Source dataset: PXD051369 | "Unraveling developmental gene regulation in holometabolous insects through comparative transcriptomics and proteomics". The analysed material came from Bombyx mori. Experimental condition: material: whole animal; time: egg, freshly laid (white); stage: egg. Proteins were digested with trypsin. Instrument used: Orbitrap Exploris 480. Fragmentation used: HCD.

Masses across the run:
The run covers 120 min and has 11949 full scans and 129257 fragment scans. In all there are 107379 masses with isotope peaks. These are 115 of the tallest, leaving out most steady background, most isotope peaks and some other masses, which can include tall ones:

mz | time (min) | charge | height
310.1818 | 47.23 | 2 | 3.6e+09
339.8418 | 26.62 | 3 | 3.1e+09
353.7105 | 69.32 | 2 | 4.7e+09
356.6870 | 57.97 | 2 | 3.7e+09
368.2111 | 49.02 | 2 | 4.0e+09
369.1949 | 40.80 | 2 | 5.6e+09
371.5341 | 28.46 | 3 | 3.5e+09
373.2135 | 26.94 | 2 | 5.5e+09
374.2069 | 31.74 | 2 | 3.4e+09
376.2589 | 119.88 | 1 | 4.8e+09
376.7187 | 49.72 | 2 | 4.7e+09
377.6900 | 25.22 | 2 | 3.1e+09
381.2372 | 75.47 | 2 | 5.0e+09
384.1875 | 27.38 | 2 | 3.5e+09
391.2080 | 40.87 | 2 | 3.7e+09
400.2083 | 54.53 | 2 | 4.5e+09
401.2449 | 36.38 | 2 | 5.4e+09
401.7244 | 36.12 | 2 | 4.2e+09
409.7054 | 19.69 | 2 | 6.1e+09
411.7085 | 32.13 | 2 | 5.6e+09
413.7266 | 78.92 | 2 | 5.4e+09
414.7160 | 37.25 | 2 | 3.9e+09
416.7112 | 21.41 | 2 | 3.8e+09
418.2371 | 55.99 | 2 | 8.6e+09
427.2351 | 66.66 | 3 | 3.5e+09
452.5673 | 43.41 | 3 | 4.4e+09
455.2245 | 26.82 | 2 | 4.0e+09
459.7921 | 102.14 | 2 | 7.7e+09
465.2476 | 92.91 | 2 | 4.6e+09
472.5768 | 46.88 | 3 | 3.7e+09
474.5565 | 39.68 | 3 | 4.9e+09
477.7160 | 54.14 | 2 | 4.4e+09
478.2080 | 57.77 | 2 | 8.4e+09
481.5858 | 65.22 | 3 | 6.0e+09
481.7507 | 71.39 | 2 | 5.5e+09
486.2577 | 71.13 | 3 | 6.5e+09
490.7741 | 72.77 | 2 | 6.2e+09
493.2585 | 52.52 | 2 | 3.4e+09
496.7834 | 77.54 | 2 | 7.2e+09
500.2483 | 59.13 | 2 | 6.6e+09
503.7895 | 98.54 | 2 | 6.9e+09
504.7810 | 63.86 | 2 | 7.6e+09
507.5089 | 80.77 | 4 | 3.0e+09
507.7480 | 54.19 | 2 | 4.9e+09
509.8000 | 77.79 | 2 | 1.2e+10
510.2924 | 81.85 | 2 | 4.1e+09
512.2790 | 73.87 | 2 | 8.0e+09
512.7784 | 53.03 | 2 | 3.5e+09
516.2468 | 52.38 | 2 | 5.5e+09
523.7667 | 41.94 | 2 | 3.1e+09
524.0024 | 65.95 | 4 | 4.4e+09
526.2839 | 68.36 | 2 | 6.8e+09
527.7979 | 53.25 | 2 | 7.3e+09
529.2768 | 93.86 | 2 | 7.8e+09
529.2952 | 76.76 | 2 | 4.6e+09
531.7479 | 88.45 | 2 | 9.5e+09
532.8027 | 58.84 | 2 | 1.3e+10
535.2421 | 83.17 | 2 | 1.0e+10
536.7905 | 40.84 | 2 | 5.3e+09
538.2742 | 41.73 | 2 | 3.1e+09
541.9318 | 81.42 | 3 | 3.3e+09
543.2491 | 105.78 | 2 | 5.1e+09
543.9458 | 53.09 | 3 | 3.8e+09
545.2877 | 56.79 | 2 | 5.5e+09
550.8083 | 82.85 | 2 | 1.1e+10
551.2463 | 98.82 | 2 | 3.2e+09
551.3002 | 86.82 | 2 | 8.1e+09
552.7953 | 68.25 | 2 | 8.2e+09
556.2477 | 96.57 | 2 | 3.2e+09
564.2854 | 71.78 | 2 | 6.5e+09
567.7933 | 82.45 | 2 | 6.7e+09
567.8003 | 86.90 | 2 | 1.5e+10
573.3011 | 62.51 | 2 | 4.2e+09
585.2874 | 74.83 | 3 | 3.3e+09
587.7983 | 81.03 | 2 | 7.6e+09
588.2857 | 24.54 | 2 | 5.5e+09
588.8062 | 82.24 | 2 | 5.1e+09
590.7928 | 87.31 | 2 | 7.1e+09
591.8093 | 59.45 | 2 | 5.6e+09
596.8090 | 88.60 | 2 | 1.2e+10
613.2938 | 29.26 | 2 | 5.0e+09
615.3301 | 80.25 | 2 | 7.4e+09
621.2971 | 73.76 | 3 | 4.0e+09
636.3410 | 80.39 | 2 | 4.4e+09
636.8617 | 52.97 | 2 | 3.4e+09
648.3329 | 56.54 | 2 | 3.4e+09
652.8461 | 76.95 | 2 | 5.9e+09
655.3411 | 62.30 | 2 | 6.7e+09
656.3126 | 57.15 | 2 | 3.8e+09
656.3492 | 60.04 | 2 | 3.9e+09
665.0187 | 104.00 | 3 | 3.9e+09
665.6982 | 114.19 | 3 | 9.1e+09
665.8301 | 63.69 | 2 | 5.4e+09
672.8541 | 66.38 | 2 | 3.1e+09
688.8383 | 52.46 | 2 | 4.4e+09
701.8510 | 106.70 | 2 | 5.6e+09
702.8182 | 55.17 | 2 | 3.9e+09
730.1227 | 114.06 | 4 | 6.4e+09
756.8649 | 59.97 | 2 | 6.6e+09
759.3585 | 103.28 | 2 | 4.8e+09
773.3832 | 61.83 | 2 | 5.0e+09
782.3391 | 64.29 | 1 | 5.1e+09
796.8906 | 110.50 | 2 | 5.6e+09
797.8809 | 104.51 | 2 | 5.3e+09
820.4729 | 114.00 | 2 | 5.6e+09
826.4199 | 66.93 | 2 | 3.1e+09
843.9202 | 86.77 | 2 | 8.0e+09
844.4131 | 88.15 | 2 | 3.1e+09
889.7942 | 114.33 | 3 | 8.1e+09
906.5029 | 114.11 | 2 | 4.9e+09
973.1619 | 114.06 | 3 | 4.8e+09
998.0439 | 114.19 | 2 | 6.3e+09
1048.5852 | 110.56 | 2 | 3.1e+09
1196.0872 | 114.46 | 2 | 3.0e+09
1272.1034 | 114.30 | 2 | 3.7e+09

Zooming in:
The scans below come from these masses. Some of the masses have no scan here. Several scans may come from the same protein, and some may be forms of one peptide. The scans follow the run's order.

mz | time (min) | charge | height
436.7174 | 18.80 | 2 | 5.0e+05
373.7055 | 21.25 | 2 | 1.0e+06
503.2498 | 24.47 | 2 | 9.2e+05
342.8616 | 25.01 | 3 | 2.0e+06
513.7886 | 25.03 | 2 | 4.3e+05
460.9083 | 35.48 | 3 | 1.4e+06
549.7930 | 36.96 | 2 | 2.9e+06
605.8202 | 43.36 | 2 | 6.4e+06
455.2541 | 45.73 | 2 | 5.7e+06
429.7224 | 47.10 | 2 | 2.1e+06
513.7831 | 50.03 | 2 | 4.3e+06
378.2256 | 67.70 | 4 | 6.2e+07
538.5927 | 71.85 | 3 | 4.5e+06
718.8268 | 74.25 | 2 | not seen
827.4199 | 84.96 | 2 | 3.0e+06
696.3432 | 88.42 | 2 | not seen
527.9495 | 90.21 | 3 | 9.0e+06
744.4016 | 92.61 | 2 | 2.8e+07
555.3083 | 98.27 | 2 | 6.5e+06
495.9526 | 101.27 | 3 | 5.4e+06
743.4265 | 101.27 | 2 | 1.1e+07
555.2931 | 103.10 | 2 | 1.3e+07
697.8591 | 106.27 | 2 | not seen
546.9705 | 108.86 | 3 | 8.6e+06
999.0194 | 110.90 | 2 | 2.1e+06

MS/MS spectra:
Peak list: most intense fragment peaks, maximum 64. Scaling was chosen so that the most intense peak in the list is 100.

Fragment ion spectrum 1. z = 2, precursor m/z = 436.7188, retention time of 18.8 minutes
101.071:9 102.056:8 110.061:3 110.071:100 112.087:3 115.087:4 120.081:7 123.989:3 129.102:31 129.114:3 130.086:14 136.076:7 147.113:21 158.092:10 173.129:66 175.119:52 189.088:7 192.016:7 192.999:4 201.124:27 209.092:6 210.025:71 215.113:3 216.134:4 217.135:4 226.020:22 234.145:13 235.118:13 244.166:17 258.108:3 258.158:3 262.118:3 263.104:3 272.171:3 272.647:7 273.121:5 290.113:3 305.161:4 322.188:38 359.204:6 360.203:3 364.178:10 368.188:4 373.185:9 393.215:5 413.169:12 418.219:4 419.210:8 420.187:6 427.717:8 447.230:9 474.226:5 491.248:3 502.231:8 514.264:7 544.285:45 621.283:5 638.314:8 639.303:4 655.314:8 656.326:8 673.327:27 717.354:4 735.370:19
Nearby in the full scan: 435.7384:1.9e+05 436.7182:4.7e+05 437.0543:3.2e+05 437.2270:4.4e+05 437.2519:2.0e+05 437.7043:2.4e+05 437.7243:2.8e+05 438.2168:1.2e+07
Peak assignments:
m/z 110.071: imm H
m/z 129.102: y1-H2O
m/z 147.113: y1
m/z 735.370: y6
m/z 130.086: y1-NH3
m/z 234.145: y2
m/z 235.118: b2
m/z 364.178: b3-H2O
m/z 373.185: internal PFQ
m/z 101.071: imm Q
m/z 638.314: y5
m/z 102.056: imm E
m/z 427.717: p-H2O²⁺
m/z 502.231: internal PFQE
m/z 120.081: imm F
m/z 474.226: y4-NH3
m/z 621.283: b5-H2O
m/z 717.354: y6-H2O
m/z 368.188: y6²⁺
m/z 216.134: y2-H2O
m/z 491.248: y4
Peptide: HPFQESK
Estimated probability: 99%
Source protein: Nicotinate phosphoribosyltransferase (A0A8R2LUN8)

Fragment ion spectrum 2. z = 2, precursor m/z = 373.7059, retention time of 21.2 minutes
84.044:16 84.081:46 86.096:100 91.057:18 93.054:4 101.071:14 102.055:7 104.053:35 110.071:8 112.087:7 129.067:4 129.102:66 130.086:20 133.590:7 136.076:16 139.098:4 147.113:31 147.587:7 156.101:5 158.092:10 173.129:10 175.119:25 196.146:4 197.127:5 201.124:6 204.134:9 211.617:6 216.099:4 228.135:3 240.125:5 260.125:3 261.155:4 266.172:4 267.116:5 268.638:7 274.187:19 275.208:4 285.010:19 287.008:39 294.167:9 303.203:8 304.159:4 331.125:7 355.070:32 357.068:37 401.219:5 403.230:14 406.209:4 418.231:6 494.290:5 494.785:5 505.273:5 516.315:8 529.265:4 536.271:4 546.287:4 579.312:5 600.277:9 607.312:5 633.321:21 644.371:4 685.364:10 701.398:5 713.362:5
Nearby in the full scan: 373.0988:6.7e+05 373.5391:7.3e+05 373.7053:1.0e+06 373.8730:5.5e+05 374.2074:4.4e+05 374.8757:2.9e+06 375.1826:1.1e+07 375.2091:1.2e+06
Peak assignments:
m/z 86.096: imm L/I
m/z 129.102: y1-H2O
m/z 84.081: imm K-NH3
m/z 147.113: y1
m/z 633.321: y6
m/z 130.086: y1-NH3
m/z 84.044: imm Q-NH3
m/z 101.071: imm Q
m/z 173.129: a2
m/z 204.134: y2
m/z 303.203: y3
m/z 331.125: internal SQD
m/z 201.124: b2
m/z 418.231: y4
m/z 546.287: y5
m/z 529.265: y5-NH3
Peptide: LSQDVGK
Estimated probability: 95%
Source protein: Nicotinate phosphoribosyltransferase (A0A8R2LUN8)

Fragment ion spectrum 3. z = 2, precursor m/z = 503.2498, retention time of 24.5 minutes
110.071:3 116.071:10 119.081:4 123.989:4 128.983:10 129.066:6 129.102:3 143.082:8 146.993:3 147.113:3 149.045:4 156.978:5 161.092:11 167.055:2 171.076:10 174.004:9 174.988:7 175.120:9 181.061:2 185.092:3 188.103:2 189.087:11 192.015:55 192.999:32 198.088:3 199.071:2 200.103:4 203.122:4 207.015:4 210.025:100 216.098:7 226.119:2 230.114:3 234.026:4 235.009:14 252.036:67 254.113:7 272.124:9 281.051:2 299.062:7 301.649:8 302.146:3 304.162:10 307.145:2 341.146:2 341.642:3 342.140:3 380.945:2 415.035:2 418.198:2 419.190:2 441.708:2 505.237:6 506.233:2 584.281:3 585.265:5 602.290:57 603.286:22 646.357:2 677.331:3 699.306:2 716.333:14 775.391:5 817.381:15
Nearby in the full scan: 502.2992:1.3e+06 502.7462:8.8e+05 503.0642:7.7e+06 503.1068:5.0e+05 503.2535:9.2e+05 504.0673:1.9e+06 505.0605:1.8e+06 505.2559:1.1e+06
Peak assignments:
m/z 129.066: b2
m/z 200.103: b3
m/z 677.331: y5
m/z 147.113: y1
m/z 129.102: y1-H2O
m/z 307.145: y2
Peptide: GAAQIQEC(cam)K isolated at M+1
Estimated probability: 35%
Runners-up: other (65%)
Source protein: Uncharacterized protein (101746245, A0A8R2AL55), if the peptide is right

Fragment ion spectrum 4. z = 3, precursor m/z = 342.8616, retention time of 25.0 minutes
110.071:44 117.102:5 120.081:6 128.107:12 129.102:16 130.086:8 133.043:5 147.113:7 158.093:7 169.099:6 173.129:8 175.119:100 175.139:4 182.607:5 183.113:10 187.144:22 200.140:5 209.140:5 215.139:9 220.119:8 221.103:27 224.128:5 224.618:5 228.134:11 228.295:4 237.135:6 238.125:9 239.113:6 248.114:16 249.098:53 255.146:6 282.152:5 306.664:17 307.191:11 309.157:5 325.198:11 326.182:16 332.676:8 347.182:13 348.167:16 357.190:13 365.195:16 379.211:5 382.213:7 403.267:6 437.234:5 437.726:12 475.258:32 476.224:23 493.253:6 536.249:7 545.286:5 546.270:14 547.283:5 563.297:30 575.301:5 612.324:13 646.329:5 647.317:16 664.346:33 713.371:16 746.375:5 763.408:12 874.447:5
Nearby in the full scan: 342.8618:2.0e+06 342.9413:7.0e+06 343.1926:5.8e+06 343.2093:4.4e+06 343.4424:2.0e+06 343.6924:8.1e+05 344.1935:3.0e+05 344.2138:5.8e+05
Peak assignments:
m/z 175.119: y1
m/z 110.071: imm H
m/z 475.258: y4
m/z 306.664: y5²⁺
m/z 713.371: y6
m/z 357.190: y6²⁺
m/z 612.324: y5
m/z 183.113: b2-H2O
m/z 173.129: a2
m/z 158.093: y1-NH3
Peptide: VTLTHAQTR
Estimated probability: 99%
Source protein: Nicotinate phosphoribosyltransferase (A0A8R2LUN8)

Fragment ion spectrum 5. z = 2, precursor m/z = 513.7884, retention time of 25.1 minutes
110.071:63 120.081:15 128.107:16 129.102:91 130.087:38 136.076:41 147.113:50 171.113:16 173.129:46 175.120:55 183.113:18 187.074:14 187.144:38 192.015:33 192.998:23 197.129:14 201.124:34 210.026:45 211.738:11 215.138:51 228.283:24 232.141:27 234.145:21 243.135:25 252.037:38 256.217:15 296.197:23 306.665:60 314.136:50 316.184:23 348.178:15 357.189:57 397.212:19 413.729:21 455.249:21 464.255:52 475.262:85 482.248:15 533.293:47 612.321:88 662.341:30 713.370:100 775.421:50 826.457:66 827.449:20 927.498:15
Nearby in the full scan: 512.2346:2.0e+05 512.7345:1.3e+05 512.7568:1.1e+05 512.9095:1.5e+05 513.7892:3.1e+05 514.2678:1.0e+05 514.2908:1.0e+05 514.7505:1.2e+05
The same neutral mass as scan 4, at another charge and at about the same time. The peaks in common include that scan's y1, y4, y5, y5²⁺, y6 and y6²⁺.
Peak assignments:
m/z 713.370: y6
m/z 612.321: y5
m/z 475.262: y4
m/z 826.457: y7
m/z 110.071: imm H
m/z 306.665: y5²⁺
m/z 357.189: y6²⁺
m/z 175.120: y1
m/z 464.255: y8²⁺
m/z 215.138: internal TL
m/z 173.129: a2
m/z 187.144: internal TL-CO
m/z 201.124: b2
m/z 296.197: b3-H2O
m/z 413.729: y7²⁺
m/z 455.249: y8-H2O²⁺
m/z 183.113: b2-H2O
m/z 927.498: y8
m/z 348.178: y6-H2O²⁺
m/z 197.129: internal TL-H2O
Peptide: VTLTHAQTR
Estimated probability: 99%
Source protein: Nicotinate phosphoribosyltransferase (A0A8R2LUN8)

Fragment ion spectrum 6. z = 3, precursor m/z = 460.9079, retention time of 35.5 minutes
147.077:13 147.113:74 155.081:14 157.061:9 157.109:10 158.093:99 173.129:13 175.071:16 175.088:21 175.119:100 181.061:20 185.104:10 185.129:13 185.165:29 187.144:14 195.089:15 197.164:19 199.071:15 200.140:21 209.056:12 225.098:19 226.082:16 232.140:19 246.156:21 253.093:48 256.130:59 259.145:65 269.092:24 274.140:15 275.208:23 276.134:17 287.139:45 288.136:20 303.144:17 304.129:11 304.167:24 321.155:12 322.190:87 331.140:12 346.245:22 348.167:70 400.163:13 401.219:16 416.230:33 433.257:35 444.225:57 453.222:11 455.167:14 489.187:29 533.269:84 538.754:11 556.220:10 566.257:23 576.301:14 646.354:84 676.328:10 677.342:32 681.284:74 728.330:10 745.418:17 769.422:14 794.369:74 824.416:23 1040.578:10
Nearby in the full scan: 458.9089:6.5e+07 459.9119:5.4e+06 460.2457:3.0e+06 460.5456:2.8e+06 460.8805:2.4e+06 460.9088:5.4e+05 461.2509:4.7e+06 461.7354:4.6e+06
Peak assignments:
m/z 147.113: y1
m/z 275.208: y2
m/z 226.082: b2-H2O
m/z 769.422: y6
m/z 1040.578: y9
Peptide: ENPGTLDELHKK
Estimated probability: 90%
Source protein: Uncharacterized protein (101746245, A0A8R2AL55)

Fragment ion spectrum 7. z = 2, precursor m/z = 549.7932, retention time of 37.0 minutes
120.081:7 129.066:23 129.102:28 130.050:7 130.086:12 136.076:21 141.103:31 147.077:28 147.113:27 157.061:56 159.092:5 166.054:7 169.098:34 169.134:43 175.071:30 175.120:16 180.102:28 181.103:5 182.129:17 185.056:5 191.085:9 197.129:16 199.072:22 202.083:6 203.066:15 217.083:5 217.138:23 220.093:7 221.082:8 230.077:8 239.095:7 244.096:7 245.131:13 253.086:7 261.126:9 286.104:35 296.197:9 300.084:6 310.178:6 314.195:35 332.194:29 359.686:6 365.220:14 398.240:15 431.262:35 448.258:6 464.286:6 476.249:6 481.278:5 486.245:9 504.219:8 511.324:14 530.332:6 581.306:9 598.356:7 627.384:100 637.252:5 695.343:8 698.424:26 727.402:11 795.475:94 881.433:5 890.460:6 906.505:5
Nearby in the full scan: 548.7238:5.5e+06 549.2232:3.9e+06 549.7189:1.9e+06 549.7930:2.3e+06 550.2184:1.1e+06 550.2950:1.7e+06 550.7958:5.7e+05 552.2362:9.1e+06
Peak assignments:
m/z 627.384: y6
m/z 795.475: y8
m/z 157.061: b2-H2O
m/z 169.134: internal PV-CO
m/z 314.195: y6²⁺
m/z 286.104: b3-H2O
m/z 431.262: y4
m/z 169.098: internal PA
m/z 141.103: internal PA-CO
m/z 175.071: b2
m/z 332.194: y3
m/z 129.102: y1-H2O
m/z 147.077: a2
m/z 147.113: y1
m/z 698.424: y7
m/z 199.072: internal SE-H2O
m/z 197.129: internal PV
m/z 398.240: y8²⁺
m/z 365.220: internal PAPV
m/z 130.086: y1-NH3
m/z 296.197: internal PVV
m/z 464.286: internal PAPVV
m/z 530.332: y5
m/z 906.505: y9-H2O
m/z 481.278: internal PVVGQ
m/z 217.083: internal SE
Peptide: SSEPAPVVGQK
Estimated probability: 99%
Source protein: Nicotinate phosphoribosyltransferase (A0A8R2LUN8)

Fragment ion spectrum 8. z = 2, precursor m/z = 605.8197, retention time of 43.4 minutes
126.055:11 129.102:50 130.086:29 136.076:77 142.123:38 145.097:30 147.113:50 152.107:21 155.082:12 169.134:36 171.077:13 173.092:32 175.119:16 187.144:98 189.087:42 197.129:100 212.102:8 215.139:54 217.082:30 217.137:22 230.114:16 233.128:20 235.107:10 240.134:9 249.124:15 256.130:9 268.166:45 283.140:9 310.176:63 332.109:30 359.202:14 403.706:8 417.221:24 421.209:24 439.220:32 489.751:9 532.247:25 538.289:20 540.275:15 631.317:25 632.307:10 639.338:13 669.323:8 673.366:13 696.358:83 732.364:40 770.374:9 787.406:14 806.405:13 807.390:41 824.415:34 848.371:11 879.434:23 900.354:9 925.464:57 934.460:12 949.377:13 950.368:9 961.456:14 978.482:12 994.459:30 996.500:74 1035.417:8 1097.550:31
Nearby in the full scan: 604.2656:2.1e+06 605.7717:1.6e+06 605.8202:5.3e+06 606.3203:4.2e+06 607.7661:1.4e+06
Peak assignments:
m/z 197.129: b2-H2O
m/z 187.144: a2
m/z 696.358: y6
m/z 136.076: imm Y
m/z 996.500: y9
m/z 310.176: y2
m/z 925.464: y8
m/z 215.139: b2
m/z 147.113: y1
m/z 129.102: y1-H2O
m/z 268.166: b3-H2O
m/z 807.390: y7-NH3
m/z 824.415: y7
m/z 173.092: internal TA
m/z 439.220: y3
m/z 1097.550: y10
m/z 145.097: internal TA-CO
m/z 130.086: y1-NH3
m/z 421.209: y3-H2O
m/z 538.289: y4
m/z 230.114: internal TQ
m/z 540.275: y10-H2O²⁺
m/z 639.338: y5
m/z 806.405: y7-H2O
m/z 978.482: y9-H2O
m/z 155.082: internal TA-H2O
m/z 489.751: y9-H2O²⁺
m/z 212.102: internal TQ-H2O
m/z 403.706: y7-H2O²⁺
Peptide: LTATQGTVEYK
Estimated probability: 99%
Source protein: Uncharacterized protein (101746245, A0A8R2AL55)
Probable second peptide in the scan: SEDFTVDQNR/2 at m/z 605.77, with y1 175.119, b2 217.082, b3 332.109, y3 417.221, y4 532.247, y5 631.317, y6 732.364, y7 879.434, y8 994.459

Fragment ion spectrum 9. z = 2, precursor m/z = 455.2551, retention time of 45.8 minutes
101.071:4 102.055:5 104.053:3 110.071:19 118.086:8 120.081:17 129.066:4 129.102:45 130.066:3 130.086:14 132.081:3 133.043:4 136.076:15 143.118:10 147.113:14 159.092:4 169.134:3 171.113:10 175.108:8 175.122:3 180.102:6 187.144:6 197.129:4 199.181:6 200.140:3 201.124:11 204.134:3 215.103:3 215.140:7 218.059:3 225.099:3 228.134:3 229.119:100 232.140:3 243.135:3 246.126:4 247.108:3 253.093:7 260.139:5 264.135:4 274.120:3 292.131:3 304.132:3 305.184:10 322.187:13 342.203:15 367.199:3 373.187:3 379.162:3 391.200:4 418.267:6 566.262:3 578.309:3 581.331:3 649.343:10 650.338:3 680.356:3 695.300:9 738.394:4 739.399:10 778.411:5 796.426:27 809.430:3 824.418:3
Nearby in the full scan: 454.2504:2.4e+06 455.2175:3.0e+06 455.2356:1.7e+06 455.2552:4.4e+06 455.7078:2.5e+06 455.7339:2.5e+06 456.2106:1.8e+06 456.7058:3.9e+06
Peak assignments:
m/z 129.102: y1-H2O
m/z 796.426: y8
m/z 136.076: imm Y
m/z 147.113: y1
m/z 130.086: y1-NH3
m/z 201.124: y4-NH3²⁺
m/z 171.113: b2
m/z 739.399: y7
m/z 305.184: y3
m/z 143.118: a2
m/z 418.267: y4
m/z 778.411: y8-H2O
m/z 581.331: y5
m/z 200.140: a3
m/z 228.134: b3
m/z 379.162: internal GGTY
Peptide: LGGTYIGTK
Estimated probability: 98%
Source protein: Uncharacterized protein (101746245, A0A8R2AL55)

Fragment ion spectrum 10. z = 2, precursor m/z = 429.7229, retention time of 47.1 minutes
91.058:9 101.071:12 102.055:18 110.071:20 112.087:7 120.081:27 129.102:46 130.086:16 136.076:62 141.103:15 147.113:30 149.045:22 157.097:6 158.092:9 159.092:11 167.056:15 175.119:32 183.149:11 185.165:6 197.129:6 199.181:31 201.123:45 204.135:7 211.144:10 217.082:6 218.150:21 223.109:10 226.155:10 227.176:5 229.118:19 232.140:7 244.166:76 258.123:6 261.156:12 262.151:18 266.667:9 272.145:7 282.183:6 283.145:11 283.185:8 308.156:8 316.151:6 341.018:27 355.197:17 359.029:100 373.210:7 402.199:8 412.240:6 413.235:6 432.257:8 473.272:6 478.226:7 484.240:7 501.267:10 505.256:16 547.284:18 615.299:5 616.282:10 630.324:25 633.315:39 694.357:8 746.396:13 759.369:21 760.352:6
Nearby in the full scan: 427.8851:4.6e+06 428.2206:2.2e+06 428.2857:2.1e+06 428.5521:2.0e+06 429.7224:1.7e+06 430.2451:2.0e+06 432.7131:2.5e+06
Peak assignments:
m/z 244.166: y2
m/z 129.102: y1-H2O
m/z 201.123: a2
m/z 147.113: y1
m/z 630.324: y5
m/z 759.369: y6
m/z 229.118: b2
m/z 102.055: imm E
m/z 355.197: y3-H2O
m/z 130.086: y1-NH3
m/z 159.092: imm W
m/z 226.155: y2-H2O
m/z 373.210: y3
Peptide: VEAWEPK
Estimated probability: 98%
Source protein: NADH dehydrogenase [ubiquinone] 1 alpha subcomplex subunit 12 (101739119, A0A8R2AHP5)

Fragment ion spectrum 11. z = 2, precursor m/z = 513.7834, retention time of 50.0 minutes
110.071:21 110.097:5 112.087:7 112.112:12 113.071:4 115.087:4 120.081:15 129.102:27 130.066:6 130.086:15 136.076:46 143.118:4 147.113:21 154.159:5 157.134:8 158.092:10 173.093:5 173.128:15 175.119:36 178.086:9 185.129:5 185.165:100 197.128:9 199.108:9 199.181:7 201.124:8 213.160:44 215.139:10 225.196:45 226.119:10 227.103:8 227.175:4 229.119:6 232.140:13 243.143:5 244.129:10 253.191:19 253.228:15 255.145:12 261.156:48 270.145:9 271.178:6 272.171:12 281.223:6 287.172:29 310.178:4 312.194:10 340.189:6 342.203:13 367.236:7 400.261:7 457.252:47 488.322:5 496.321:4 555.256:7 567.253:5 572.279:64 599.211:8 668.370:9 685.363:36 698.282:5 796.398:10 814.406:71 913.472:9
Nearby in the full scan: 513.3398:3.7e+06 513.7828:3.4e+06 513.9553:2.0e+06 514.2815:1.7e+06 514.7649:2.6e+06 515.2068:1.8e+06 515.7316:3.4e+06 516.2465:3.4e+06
Peak assignments:
m/z 185.165: a2
m/z 814.406: y7
m/z 572.279: y5
m/z 457.252: y4
m/z 213.160: b2
m/z 175.119: y1
m/z 685.363: y6
m/z 342.203: b3
m/z 255.145: y2-NH3
m/z 272.171: y2
m/z 158.092: y1-NH3
m/z 796.398: y7-H2O
m/z 226.119: internal QP
m/z 913.472: y8
m/z 201.124: internal VE-CO
m/z 555.256: y5-NH3
m/z 112.087: imm R-NH3
m/z 229.119: internal VE
Peptide: LVEIN(deam)GQPR
Estimated probability: 99%
Source protein: Nicotinate phosphoribosyltransferase (A0A8R2LUN8)

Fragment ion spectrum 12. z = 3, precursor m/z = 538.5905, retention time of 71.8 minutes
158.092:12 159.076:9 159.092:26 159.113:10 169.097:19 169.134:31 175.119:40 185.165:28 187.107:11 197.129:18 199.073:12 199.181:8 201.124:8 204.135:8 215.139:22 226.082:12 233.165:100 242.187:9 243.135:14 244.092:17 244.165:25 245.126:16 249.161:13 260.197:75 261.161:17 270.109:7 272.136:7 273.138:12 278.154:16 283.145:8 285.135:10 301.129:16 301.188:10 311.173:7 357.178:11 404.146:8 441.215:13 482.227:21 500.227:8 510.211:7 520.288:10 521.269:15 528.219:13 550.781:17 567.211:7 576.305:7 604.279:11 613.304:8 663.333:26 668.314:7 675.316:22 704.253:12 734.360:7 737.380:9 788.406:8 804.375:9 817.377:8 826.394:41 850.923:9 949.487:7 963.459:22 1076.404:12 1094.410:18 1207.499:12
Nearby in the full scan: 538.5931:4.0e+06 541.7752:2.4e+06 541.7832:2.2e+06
Peak assignments:
m/z 233.165: a2
m/z 260.197: y2
m/z 826.394: y7
m/z 663.333: y6
m/z 963.459: y8
m/z 482.227: y8²⁺
m/z 261.161: b2
m/z 528.219: internal ENFH
m/z 604.279: y10-NH3²⁺
m/z 357.178: internal LEN
m/z 242.187: y2-H2O
m/z 404.146: internal SNSD
m/z 576.305: y5
m/z 668.314: y11-H2O²⁺
Peptide: FLENFHYSNSDIK
Estimated probability: 90%
Source protein: Nicotinate phosphoribosyltransferase (A0A8R2LUN8)

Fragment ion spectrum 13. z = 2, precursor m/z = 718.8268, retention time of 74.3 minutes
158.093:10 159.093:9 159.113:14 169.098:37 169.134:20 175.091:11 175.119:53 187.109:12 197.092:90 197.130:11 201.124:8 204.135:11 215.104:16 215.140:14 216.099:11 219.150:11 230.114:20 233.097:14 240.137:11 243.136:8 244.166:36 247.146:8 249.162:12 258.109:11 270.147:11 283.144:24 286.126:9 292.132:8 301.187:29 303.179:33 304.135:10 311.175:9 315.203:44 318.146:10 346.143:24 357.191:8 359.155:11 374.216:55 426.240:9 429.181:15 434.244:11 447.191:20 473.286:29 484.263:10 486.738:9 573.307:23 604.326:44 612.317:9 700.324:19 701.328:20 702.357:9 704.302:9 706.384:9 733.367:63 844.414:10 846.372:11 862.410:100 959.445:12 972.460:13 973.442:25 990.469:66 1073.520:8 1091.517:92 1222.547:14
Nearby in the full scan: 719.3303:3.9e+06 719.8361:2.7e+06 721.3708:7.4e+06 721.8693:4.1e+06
Peak assignments:
m/z 862.410: y8
m/z 1091.517: y10
m/z 197.092: b2-H2O
m/z 990.469: y9
m/z 733.367: y7
m/z 374.216: y4
m/z 175.119: y1
m/z 604.326: y6
m/z 303.179: y3
m/z 473.286: y5
m/z 973.442: y9-NH3
m/z 346.143: b3
m/z 447.191: b4
m/z 230.114: internal TQ
m/z 215.104: b2
m/z 429.181: b4-H2O
m/z 1222.547: y11
m/z 233.097: internal MT
m/z 972.460: y9-H2O
m/z 187.109: a2
m/z 359.155: internal TQE
m/z 258.109: internal QE
m/z 158.093: y1-NH3
m/z 304.135: internal AMT
m/z 318.146: a3
m/z 486.738: y9-H2O²⁺
m/z 704.302: b6
m/z 357.191: y4-NH3
m/z 1073.520: y10-H2O
Peptide: (ac)-TAMTQEEMVAGAR
Estimated probability: 99%
Source protein: Kinesin light chain (A0A8R2R4F0)

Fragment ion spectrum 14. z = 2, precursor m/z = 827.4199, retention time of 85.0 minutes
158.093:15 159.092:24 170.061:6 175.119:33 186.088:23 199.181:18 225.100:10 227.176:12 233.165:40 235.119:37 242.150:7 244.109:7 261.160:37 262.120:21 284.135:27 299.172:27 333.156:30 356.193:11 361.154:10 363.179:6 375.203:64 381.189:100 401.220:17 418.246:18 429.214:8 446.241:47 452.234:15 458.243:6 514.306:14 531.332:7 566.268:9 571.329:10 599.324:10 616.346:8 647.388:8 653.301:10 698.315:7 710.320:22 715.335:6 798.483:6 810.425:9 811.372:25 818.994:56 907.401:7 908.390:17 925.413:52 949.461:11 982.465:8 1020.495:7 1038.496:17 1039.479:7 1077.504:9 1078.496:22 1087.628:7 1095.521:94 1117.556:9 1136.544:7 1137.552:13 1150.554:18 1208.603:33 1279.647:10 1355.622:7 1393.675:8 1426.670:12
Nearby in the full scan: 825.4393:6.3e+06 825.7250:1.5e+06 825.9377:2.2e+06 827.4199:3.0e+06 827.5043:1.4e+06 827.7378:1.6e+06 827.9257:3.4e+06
Peak assignments:
m/z 381.189: y3
m/z 1095.521: y11
m/z 375.203: b3
m/z 925.413: y9
m/z 446.241: b4
m/z 233.165: a2
m/z 235.119: internal PH
m/z 261.160: b2
m/z 1208.603: y12
m/z 333.156: internal FNA
m/z 299.172: internal NAL
m/z 284.135: y2
m/z 811.372: y8
m/z 186.088: internal NA
m/z 1078.496: y11-NH3
m/z 710.320: y7
m/z 262.120: internal FN
m/z 418.246: a4
m/z 908.390: y9-NH3
m/z 1038.496: y10
m/z 158.093: internal NA-CO
m/z 356.193: internal NALG
m/z 653.301: y6
m/z 1279.647: y13
m/z 599.324: b6-NH3
m/z 1077.504: y11-H2O
m/z 566.268: y5
m/z 616.346: b6
m/z 1393.675: y14
m/z 429.214: b4-NH3
m/z 907.401: y9-H2O
m/z 242.150: internal ALG
m/z 1020.495: y10-H2O
m/z 363.179: y3-H2O
Peptide: LFNALGINTGSNAPHQ
Estimated probability: 99%
Source protein: Kinesin light chain (A0A8R2R4F0)

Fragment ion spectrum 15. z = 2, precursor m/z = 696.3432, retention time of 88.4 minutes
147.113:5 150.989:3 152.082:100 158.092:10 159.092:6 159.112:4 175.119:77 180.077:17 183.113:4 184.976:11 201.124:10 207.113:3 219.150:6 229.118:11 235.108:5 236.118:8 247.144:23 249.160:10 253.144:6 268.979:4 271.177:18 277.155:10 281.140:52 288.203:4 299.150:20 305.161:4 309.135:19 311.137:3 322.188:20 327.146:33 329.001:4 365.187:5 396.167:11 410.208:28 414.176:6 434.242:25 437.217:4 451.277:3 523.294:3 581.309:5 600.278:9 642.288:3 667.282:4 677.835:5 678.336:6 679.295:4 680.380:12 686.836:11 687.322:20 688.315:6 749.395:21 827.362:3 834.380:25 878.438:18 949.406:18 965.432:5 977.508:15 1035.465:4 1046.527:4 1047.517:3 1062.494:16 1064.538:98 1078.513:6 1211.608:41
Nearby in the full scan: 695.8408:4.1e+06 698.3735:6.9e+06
Peak assignments: no ion series assigned
Peptide: no confident match

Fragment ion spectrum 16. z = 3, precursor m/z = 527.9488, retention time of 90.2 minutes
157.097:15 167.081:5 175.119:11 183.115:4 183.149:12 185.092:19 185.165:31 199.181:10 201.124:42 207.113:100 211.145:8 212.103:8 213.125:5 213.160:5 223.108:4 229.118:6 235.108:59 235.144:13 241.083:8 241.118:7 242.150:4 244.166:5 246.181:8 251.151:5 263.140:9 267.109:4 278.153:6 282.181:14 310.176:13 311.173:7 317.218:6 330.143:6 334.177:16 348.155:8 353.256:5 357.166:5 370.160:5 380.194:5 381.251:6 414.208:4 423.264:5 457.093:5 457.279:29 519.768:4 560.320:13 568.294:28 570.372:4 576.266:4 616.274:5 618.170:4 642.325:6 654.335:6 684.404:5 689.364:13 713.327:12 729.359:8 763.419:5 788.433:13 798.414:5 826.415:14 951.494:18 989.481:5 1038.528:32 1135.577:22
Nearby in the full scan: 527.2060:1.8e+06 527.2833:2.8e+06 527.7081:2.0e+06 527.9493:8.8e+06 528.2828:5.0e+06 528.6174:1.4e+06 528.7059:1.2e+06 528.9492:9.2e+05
Peak assignments:
m/z 207.113: a2
m/z 235.108: b2
m/z 201.124: internal VE-CO
m/z 1038.528: y8
m/z 185.165: internal VI-CO
m/z 568.294: y9²⁺
m/z 1135.577: y9
m/z 185.092: internal PS
m/z 951.494: y7
m/z 334.177: b3
m/z 157.097: internal PS-CO
m/z 788.433: y6
m/z 235.144: internal YV-CO
m/z 689.364: y5
m/z 310.176: y2
m/z 560.320: y4
m/z 713.327: internal PSYVEH
m/z 183.149: internal IP-CO
m/z 263.140: internal YV
m/z 348.155: internal PSY
m/z 211.145: internal IP
m/z 330.143: internal PSY-H2O
m/z 229.118: internal VE
m/z 213.160: internal VI
m/z 167.081: internal PS-H2O
m/z 251.151: internal HL
m/z 380.194: internal EHL
m/z 423.264: y3
m/z 576.266: internal PSYVE
m/z 267.109: internal EH
m/z 519.768: y8²⁺
Peptide: AYVIPSYVEHLYK
Estimated probability: 99%
Source protein: Nicotinate phosphoribosyltransferase (A0A8R2LUN8)

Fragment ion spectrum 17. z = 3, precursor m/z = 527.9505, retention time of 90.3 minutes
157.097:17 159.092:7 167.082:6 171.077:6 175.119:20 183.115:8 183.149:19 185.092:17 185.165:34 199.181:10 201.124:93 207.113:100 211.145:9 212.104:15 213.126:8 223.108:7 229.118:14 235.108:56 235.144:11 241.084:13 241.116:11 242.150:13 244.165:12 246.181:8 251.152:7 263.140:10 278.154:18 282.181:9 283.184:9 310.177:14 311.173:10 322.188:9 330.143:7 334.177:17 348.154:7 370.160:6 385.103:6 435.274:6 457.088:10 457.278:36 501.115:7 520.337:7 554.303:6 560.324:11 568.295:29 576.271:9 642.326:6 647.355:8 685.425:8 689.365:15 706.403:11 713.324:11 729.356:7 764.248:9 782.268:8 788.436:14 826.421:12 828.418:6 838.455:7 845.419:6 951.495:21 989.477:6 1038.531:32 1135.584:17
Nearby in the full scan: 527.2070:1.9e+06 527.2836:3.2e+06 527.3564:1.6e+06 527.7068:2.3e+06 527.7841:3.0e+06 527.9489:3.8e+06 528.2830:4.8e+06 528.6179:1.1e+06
The same precursor as scan 16 and at about the same time. Recurring here: that scan's y2, y4, y5, y6, y7, y8, y9 and y9²⁺.
Peak assignments:
m/z 207.113: a2
m/z 235.108: b2
m/z 1038.531: y8
m/z 568.295: y9²⁺
m/z 951.495: y7
m/z 334.177: b3
m/z 1135.584: y9
m/z 689.365: y5
m/z 310.177: y2
m/z 788.436: y6
m/z 560.324: y4
m/z 713.324: internal PSYVEH
m/z 576.271: internal PSYVE
m/z 330.143: internal PSY-H2O
m/z 348.154: internal PSY
Peptide: AYVIPSYVEHLYK
Estimated probability: 99%
Source protein: Nicotinate phosphoribosyltransferase (A0A8R2LUN8)

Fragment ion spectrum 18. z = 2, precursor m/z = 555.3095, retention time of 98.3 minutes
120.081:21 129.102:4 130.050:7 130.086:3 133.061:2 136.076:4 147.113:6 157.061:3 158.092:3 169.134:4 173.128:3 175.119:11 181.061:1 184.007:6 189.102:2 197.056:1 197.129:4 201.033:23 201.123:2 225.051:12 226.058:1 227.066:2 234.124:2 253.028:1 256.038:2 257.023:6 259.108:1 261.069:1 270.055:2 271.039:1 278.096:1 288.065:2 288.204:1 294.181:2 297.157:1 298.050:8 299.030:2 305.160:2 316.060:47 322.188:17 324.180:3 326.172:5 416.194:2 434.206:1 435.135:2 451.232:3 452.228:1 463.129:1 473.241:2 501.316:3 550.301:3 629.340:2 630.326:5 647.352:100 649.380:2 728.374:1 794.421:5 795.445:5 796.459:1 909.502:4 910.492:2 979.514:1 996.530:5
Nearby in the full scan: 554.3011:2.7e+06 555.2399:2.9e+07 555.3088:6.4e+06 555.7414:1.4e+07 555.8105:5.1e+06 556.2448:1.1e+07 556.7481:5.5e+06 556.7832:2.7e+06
Peak assignments:
m/z 120.081: imm F
m/z 175.119: y1
m/z 795.445: y6
m/z 996.530: y8
m/z 909.502: y7
m/z 158.092: y1-NH3
m/z 173.128: a2
m/z 501.316: y4
m/z 201.123: b2
m/z 979.514: y8-NH3
m/z 288.204: y2
m/z 297.157: b3-H2O
Peptide: LSNFFNVIR
Estimated probability: 99%
Source protein: NADH dehydrogenase [ubiquinone] 1 alpha subcomplex subunit 12 (101739119, A0A8R2AHP5)

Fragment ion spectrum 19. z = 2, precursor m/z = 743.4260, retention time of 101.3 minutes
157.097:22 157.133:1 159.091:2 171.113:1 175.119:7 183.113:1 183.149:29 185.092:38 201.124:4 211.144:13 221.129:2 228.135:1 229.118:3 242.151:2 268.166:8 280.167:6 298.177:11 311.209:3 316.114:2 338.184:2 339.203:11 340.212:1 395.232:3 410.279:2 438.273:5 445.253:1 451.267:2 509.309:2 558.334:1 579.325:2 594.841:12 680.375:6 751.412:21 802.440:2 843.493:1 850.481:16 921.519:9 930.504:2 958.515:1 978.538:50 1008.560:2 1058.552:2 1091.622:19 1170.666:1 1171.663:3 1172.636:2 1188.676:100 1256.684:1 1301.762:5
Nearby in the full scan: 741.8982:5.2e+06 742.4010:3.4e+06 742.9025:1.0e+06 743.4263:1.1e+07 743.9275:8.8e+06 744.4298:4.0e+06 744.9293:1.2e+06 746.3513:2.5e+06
Peak assignments:
m/z 1188.676: y11
m/z 978.538: y9
m/z 185.092: b2
m/z 183.149: internal PI-CO
m/z 157.097: a2
m/z 751.412: y6
m/z 1091.622: y10
m/z 850.481: y7
m/z 211.144: internal PI
m/z 594.841: y11²⁺
m/z 339.203: internal PLGA
m/z 298.177: b3
m/z 921.519: y8
m/z 268.166: internal PLG
m/z 175.119: y1
m/z 680.375: y5
m/z 280.167: b3-H2O
m/z 1301.762: y12
m/z 438.273: internal PLGAV
m/z 395.232: b4
m/z 579.325: y4
m/z 242.151: internal QL
m/z 338.184: y2
m/z 509.309: internal PLGAVA
m/z 451.267: y3
m/z 171.113: internal LG
m/z 1170.666: y11-H2O
m/z 228.135: internal GAV
Peptide: SPIPLGAVATQLYR
Estimated probability: 99%
Source protein: 3-hydroxyisobutyrate dehydrogenase (Hibadh, B3GQU6)

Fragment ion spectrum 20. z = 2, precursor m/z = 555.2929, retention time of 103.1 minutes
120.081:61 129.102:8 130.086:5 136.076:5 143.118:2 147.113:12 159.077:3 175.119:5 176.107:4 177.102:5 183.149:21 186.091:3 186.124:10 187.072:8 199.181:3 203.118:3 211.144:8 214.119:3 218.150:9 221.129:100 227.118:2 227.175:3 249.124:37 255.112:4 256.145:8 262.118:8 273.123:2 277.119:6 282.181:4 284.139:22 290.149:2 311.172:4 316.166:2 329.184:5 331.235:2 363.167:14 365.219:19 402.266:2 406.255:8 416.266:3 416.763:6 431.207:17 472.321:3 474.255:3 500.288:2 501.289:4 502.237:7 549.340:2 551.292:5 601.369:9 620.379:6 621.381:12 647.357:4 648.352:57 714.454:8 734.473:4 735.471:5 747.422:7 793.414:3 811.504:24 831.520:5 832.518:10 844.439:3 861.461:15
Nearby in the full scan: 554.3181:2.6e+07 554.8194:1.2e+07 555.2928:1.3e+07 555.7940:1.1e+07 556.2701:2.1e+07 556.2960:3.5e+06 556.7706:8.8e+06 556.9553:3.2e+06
Peak assignments:
m/z 221.129: a2
m/z 120.081: imm F
m/z 648.352: y5
m/z 249.124: b2
m/z 284.139: internal PW
m/z 365.219: y3
m/z 431.207: internal PWF
m/z 861.461: y7
m/z 363.167: b3
m/z 147.113: y1
m/z 186.124: internal NV-CO
m/z 218.150: y2
m/z 262.118: internal FN
m/z 129.102: y1-H2O
m/z 256.145: internal PW-CO
m/z 747.422: y6
m/z 130.086: y1-NH3
m/z 311.172: internal NVP
m/z 844.439: y7-NH3
m/z 214.119: internal NV
m/z 316.166: y5-NH3²⁺
Peptide: TFNVPWFAK
Estimated probability: 99%
Source protein: Nicotinate phosphoribosyltransferase (A0A8R2LUN8)

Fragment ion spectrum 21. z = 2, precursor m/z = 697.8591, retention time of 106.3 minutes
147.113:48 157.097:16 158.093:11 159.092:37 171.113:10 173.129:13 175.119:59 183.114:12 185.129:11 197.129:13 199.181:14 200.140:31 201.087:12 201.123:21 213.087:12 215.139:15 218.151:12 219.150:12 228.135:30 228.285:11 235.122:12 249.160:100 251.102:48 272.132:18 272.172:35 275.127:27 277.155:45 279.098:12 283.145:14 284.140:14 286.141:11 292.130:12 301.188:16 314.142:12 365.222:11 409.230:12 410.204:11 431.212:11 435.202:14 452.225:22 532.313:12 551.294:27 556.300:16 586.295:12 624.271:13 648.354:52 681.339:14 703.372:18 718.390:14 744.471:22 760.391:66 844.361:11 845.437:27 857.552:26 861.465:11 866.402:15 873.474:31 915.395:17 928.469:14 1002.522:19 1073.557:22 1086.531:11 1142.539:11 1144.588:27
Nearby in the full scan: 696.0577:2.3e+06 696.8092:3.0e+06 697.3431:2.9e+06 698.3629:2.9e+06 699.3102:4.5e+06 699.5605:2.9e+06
Against scan 20, the neutral mass is about 285.13 Da heavier. Shared peaks include scan 20's y1, y2, y3, y5 and y7.
Peak assignments:
m/z 648.354: y5
m/z 147.113: y1
m/z 159.092: imm W
m/z 200.140: y2-H2O
m/z 551.294: y4
m/z 201.123: y2-NH3
m/z 157.097: b2
m/z 218.151: y2
m/z 365.222: y3
m/z 861.465: y7
m/z 286.141: b3
Peptide: VGETFNVPWFAK
Estimated probability: 99%
Source protein: Nicotinate phosphoribosyltransferase (A0A8R2LUN8)

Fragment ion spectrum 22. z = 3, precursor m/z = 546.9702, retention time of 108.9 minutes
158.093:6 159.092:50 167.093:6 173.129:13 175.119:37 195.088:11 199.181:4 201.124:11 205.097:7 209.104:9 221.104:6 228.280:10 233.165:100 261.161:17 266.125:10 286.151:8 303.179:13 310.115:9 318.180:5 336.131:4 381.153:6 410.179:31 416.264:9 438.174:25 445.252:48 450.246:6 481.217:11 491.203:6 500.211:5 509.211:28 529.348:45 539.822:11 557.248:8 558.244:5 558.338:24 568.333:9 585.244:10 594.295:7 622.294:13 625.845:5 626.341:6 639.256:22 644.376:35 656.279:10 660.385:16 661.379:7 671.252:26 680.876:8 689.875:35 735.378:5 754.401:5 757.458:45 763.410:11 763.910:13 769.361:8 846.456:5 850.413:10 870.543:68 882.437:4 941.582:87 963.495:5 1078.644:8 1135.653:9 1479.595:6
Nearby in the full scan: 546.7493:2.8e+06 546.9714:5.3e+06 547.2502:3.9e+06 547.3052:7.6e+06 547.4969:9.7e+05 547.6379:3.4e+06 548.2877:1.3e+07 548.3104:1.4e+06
Peak assignments:
m/z 233.165: a2
m/z 941.582: y8
m/z 870.543: y7
m/z 529.348: y4
m/z 757.458: y6
m/z 175.119: y1
m/z 689.875: y13²⁺
m/z 644.376: y5
m/z 261.161: b2
m/z 763.910: y14²⁺ M+1
m/z 303.179: y2
m/z 539.822: y9²⁺
m/z 195.088: internal GH
m/z 763.410: y14²⁺
m/z 266.125: internal GHA
m/z 1135.653: y10
m/z 310.115: internal DGH
m/z 416.264: y3
m/z 568.333: y10²⁺
m/z 209.104: internal HA
m/z 286.151: y2-NH3
m/z 1078.644: y9
m/z 769.361: b8
m/z 680.876: y13-H2O²⁺
m/z 205.097: internal FG
m/z 158.093: y1-NH3
m/z 167.093: internal GH-CO
m/z 626.341: y11²⁺ M+1
m/z 381.153: internal ADGH
m/z 754.401: y14-H2O²⁺
m/z 318.180: b3
m/z 625.845: y11²⁺
m/z 882.437: b9
Peptide: LFGADGHALIDLLQR
Estimated probability: 99%
Source protein: Nicotinate phosphoribosyltransferase (A0A8R2LUN8)

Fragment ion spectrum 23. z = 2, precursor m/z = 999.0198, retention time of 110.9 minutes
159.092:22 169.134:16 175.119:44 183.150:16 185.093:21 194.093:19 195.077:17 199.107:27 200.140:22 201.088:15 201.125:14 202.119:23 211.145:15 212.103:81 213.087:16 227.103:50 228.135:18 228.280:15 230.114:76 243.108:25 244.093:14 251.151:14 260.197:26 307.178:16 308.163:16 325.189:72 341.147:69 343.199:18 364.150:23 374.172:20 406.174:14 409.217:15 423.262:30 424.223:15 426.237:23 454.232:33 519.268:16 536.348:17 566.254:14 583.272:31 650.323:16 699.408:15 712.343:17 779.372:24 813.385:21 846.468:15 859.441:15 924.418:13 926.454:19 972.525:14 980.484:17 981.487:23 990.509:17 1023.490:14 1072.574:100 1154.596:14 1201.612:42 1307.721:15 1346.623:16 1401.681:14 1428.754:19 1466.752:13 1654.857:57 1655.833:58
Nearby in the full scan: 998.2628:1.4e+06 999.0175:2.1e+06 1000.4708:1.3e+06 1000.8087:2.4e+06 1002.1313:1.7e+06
Peak assignments:
m/z 1072.574: y8
m/z 212.103: b2-H2O
m/z 230.114: b2
m/z 325.189: b3-H2O
m/z 341.147: internal PEN
m/z 1654.857: y13
m/z 1201.612: y9
m/z 454.232: internal LPEN
m/z 583.272: internal PENIE
m/z 423.262: y3
m/z 260.197: y2
m/z 202.119: a2
m/z 813.385: internal PEFYLY
m/z 374.172: internal PEF
m/z 1428.754: y11
m/z 343.199: b3
m/z 536.348: y4
m/z 990.509: p-NH3²⁺
m/z 213.087: b2-NH3
m/z 650.323: internal PEFYL
m/z 699.408: y5
m/z 424.223: internal FYL
m/z 846.468: y6
Peptide: QTLPENIEPEFYLYLK
Estimated probability: 99%
Source protein: Nicotinate phosphoribosyltransferase (A0A8R2LUN8)

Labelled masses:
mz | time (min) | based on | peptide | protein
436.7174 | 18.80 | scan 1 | HPFQESK | Nicotinate phosphoribosyltransferase (A0A8R2LUN8)
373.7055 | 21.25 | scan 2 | LSQDVGK | Nicotinate phosphoribosyltransferase (A0A8R2LUN8)
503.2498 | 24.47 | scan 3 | GAAQIQEC(cam)K isolated at M+1 (only a guess) | Uncharacterized protein (A0A8R2AL55), if the peptide is right
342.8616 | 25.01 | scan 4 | VTLTHAQTR | Nicotinate phosphoribosyltransferase (A0A8R2LUN8)
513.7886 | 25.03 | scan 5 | VTLTHAQTR | Nicotinate phosphoribosyltransferase (A0A8R2LUN8)
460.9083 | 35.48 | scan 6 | ENPGTLDELHKK | Uncharacterized protein (A0A8R2AL55)
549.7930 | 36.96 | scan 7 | SSEPAPVVGQK | Nicotinate phosphoribosyltransferase (A0A8R2LUN8)
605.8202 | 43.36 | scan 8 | LTATQGTVEYK | Uncharacterized protein (A0A8R2AL55)
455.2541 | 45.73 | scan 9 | LGGTYIGTK | Uncharacterized protein (A0A8R2AL55)
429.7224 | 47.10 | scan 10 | VEAWEPK | NADH dehydrogenase [ubiquinone] 1 alpha subcomplex subunit 12 (A0A8R2AHP5)
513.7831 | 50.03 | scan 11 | LVEIN(deam)GQPR | Nicotinate phosphoribosyltransferase (A0A8R2LUN8)
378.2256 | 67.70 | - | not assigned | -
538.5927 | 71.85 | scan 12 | FLENFHYSNSDIK | Nicotinate phosphoribosyltransferase (A0A8R2LUN8)
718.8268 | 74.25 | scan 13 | (ac)-TAMTQEEMVAGAR | Kinesin light chain (A0A8R2R4F0)
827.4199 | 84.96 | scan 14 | LFNALGINTGSNAPHQ | Kinesin light chain (A0A8R2R4F0)
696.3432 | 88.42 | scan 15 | not assigned | -
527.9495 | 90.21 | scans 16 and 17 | AYVIPSYVEHLYK | Nicotinate phosphoribosyltransferase (A0A8R2LUN8)
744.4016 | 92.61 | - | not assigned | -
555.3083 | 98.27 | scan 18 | LSNFFNVIR | NADH dehydrogenase [ubiquinone] 1 alpha subcomplex subunit 12 (A0A8R2AHP5)
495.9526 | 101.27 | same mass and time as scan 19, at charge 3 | SPIPLGAVATQLYR | Hibadh
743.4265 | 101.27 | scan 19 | SPIPLGAVATQLYR | Hibadh
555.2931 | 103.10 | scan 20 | TFNVPWFAK | Nicotinate phosphoribosyltransferase (A0A8R2LUN8)
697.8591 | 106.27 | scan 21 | VGETFNVPWFAK | Nicotinate phosphoribosyltransferase (A0A8R2LUN8)
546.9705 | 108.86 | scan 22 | LFGADGHALIDLLQR | Nicotinate phosphoribosyltransferase (A0A8R2LUN8)
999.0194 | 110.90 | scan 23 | QTLPENIEPEFYLYLK | Nicotinate phosphoribosyltransferase (A0A8R2LUN8)

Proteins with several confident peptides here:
- Scans 1, 2, 4, 5, 7, 11, 12, 16, 17, 20, 21, 22 and 23: 11 peptides of Nicotinate phosphoribosyltransferase (A0A8R2LUN8). These scans cover residues 72-84, 88-103, 234-242, 343-354, 402-410, 413-419, 431-456, 461-467 and 469-481 of its 549 residues.
- Scans 6, 8 and 9: 3 peptides of Uncharacterized protein (101746245, A0A8R2AL55). These scans cover residues 30-41, 82-90 and 136-146 of its 315 residues. Scan 3 may belong here too.
- Scans 10 and 18: 2 peptides of NADH dehydrogenase [ubiquinone] 1 alpha subcomplex subunit 12 (101739119, A0A8R2AHP5). These scans cover residues 12-20 and 134-140 of its 145 residues.
- Scans 13 and 14: 2 peptides of Kinesin light chain (A0A8R2R4F0). These scans cover residues 20-32 and 547-562 of its 562 residues.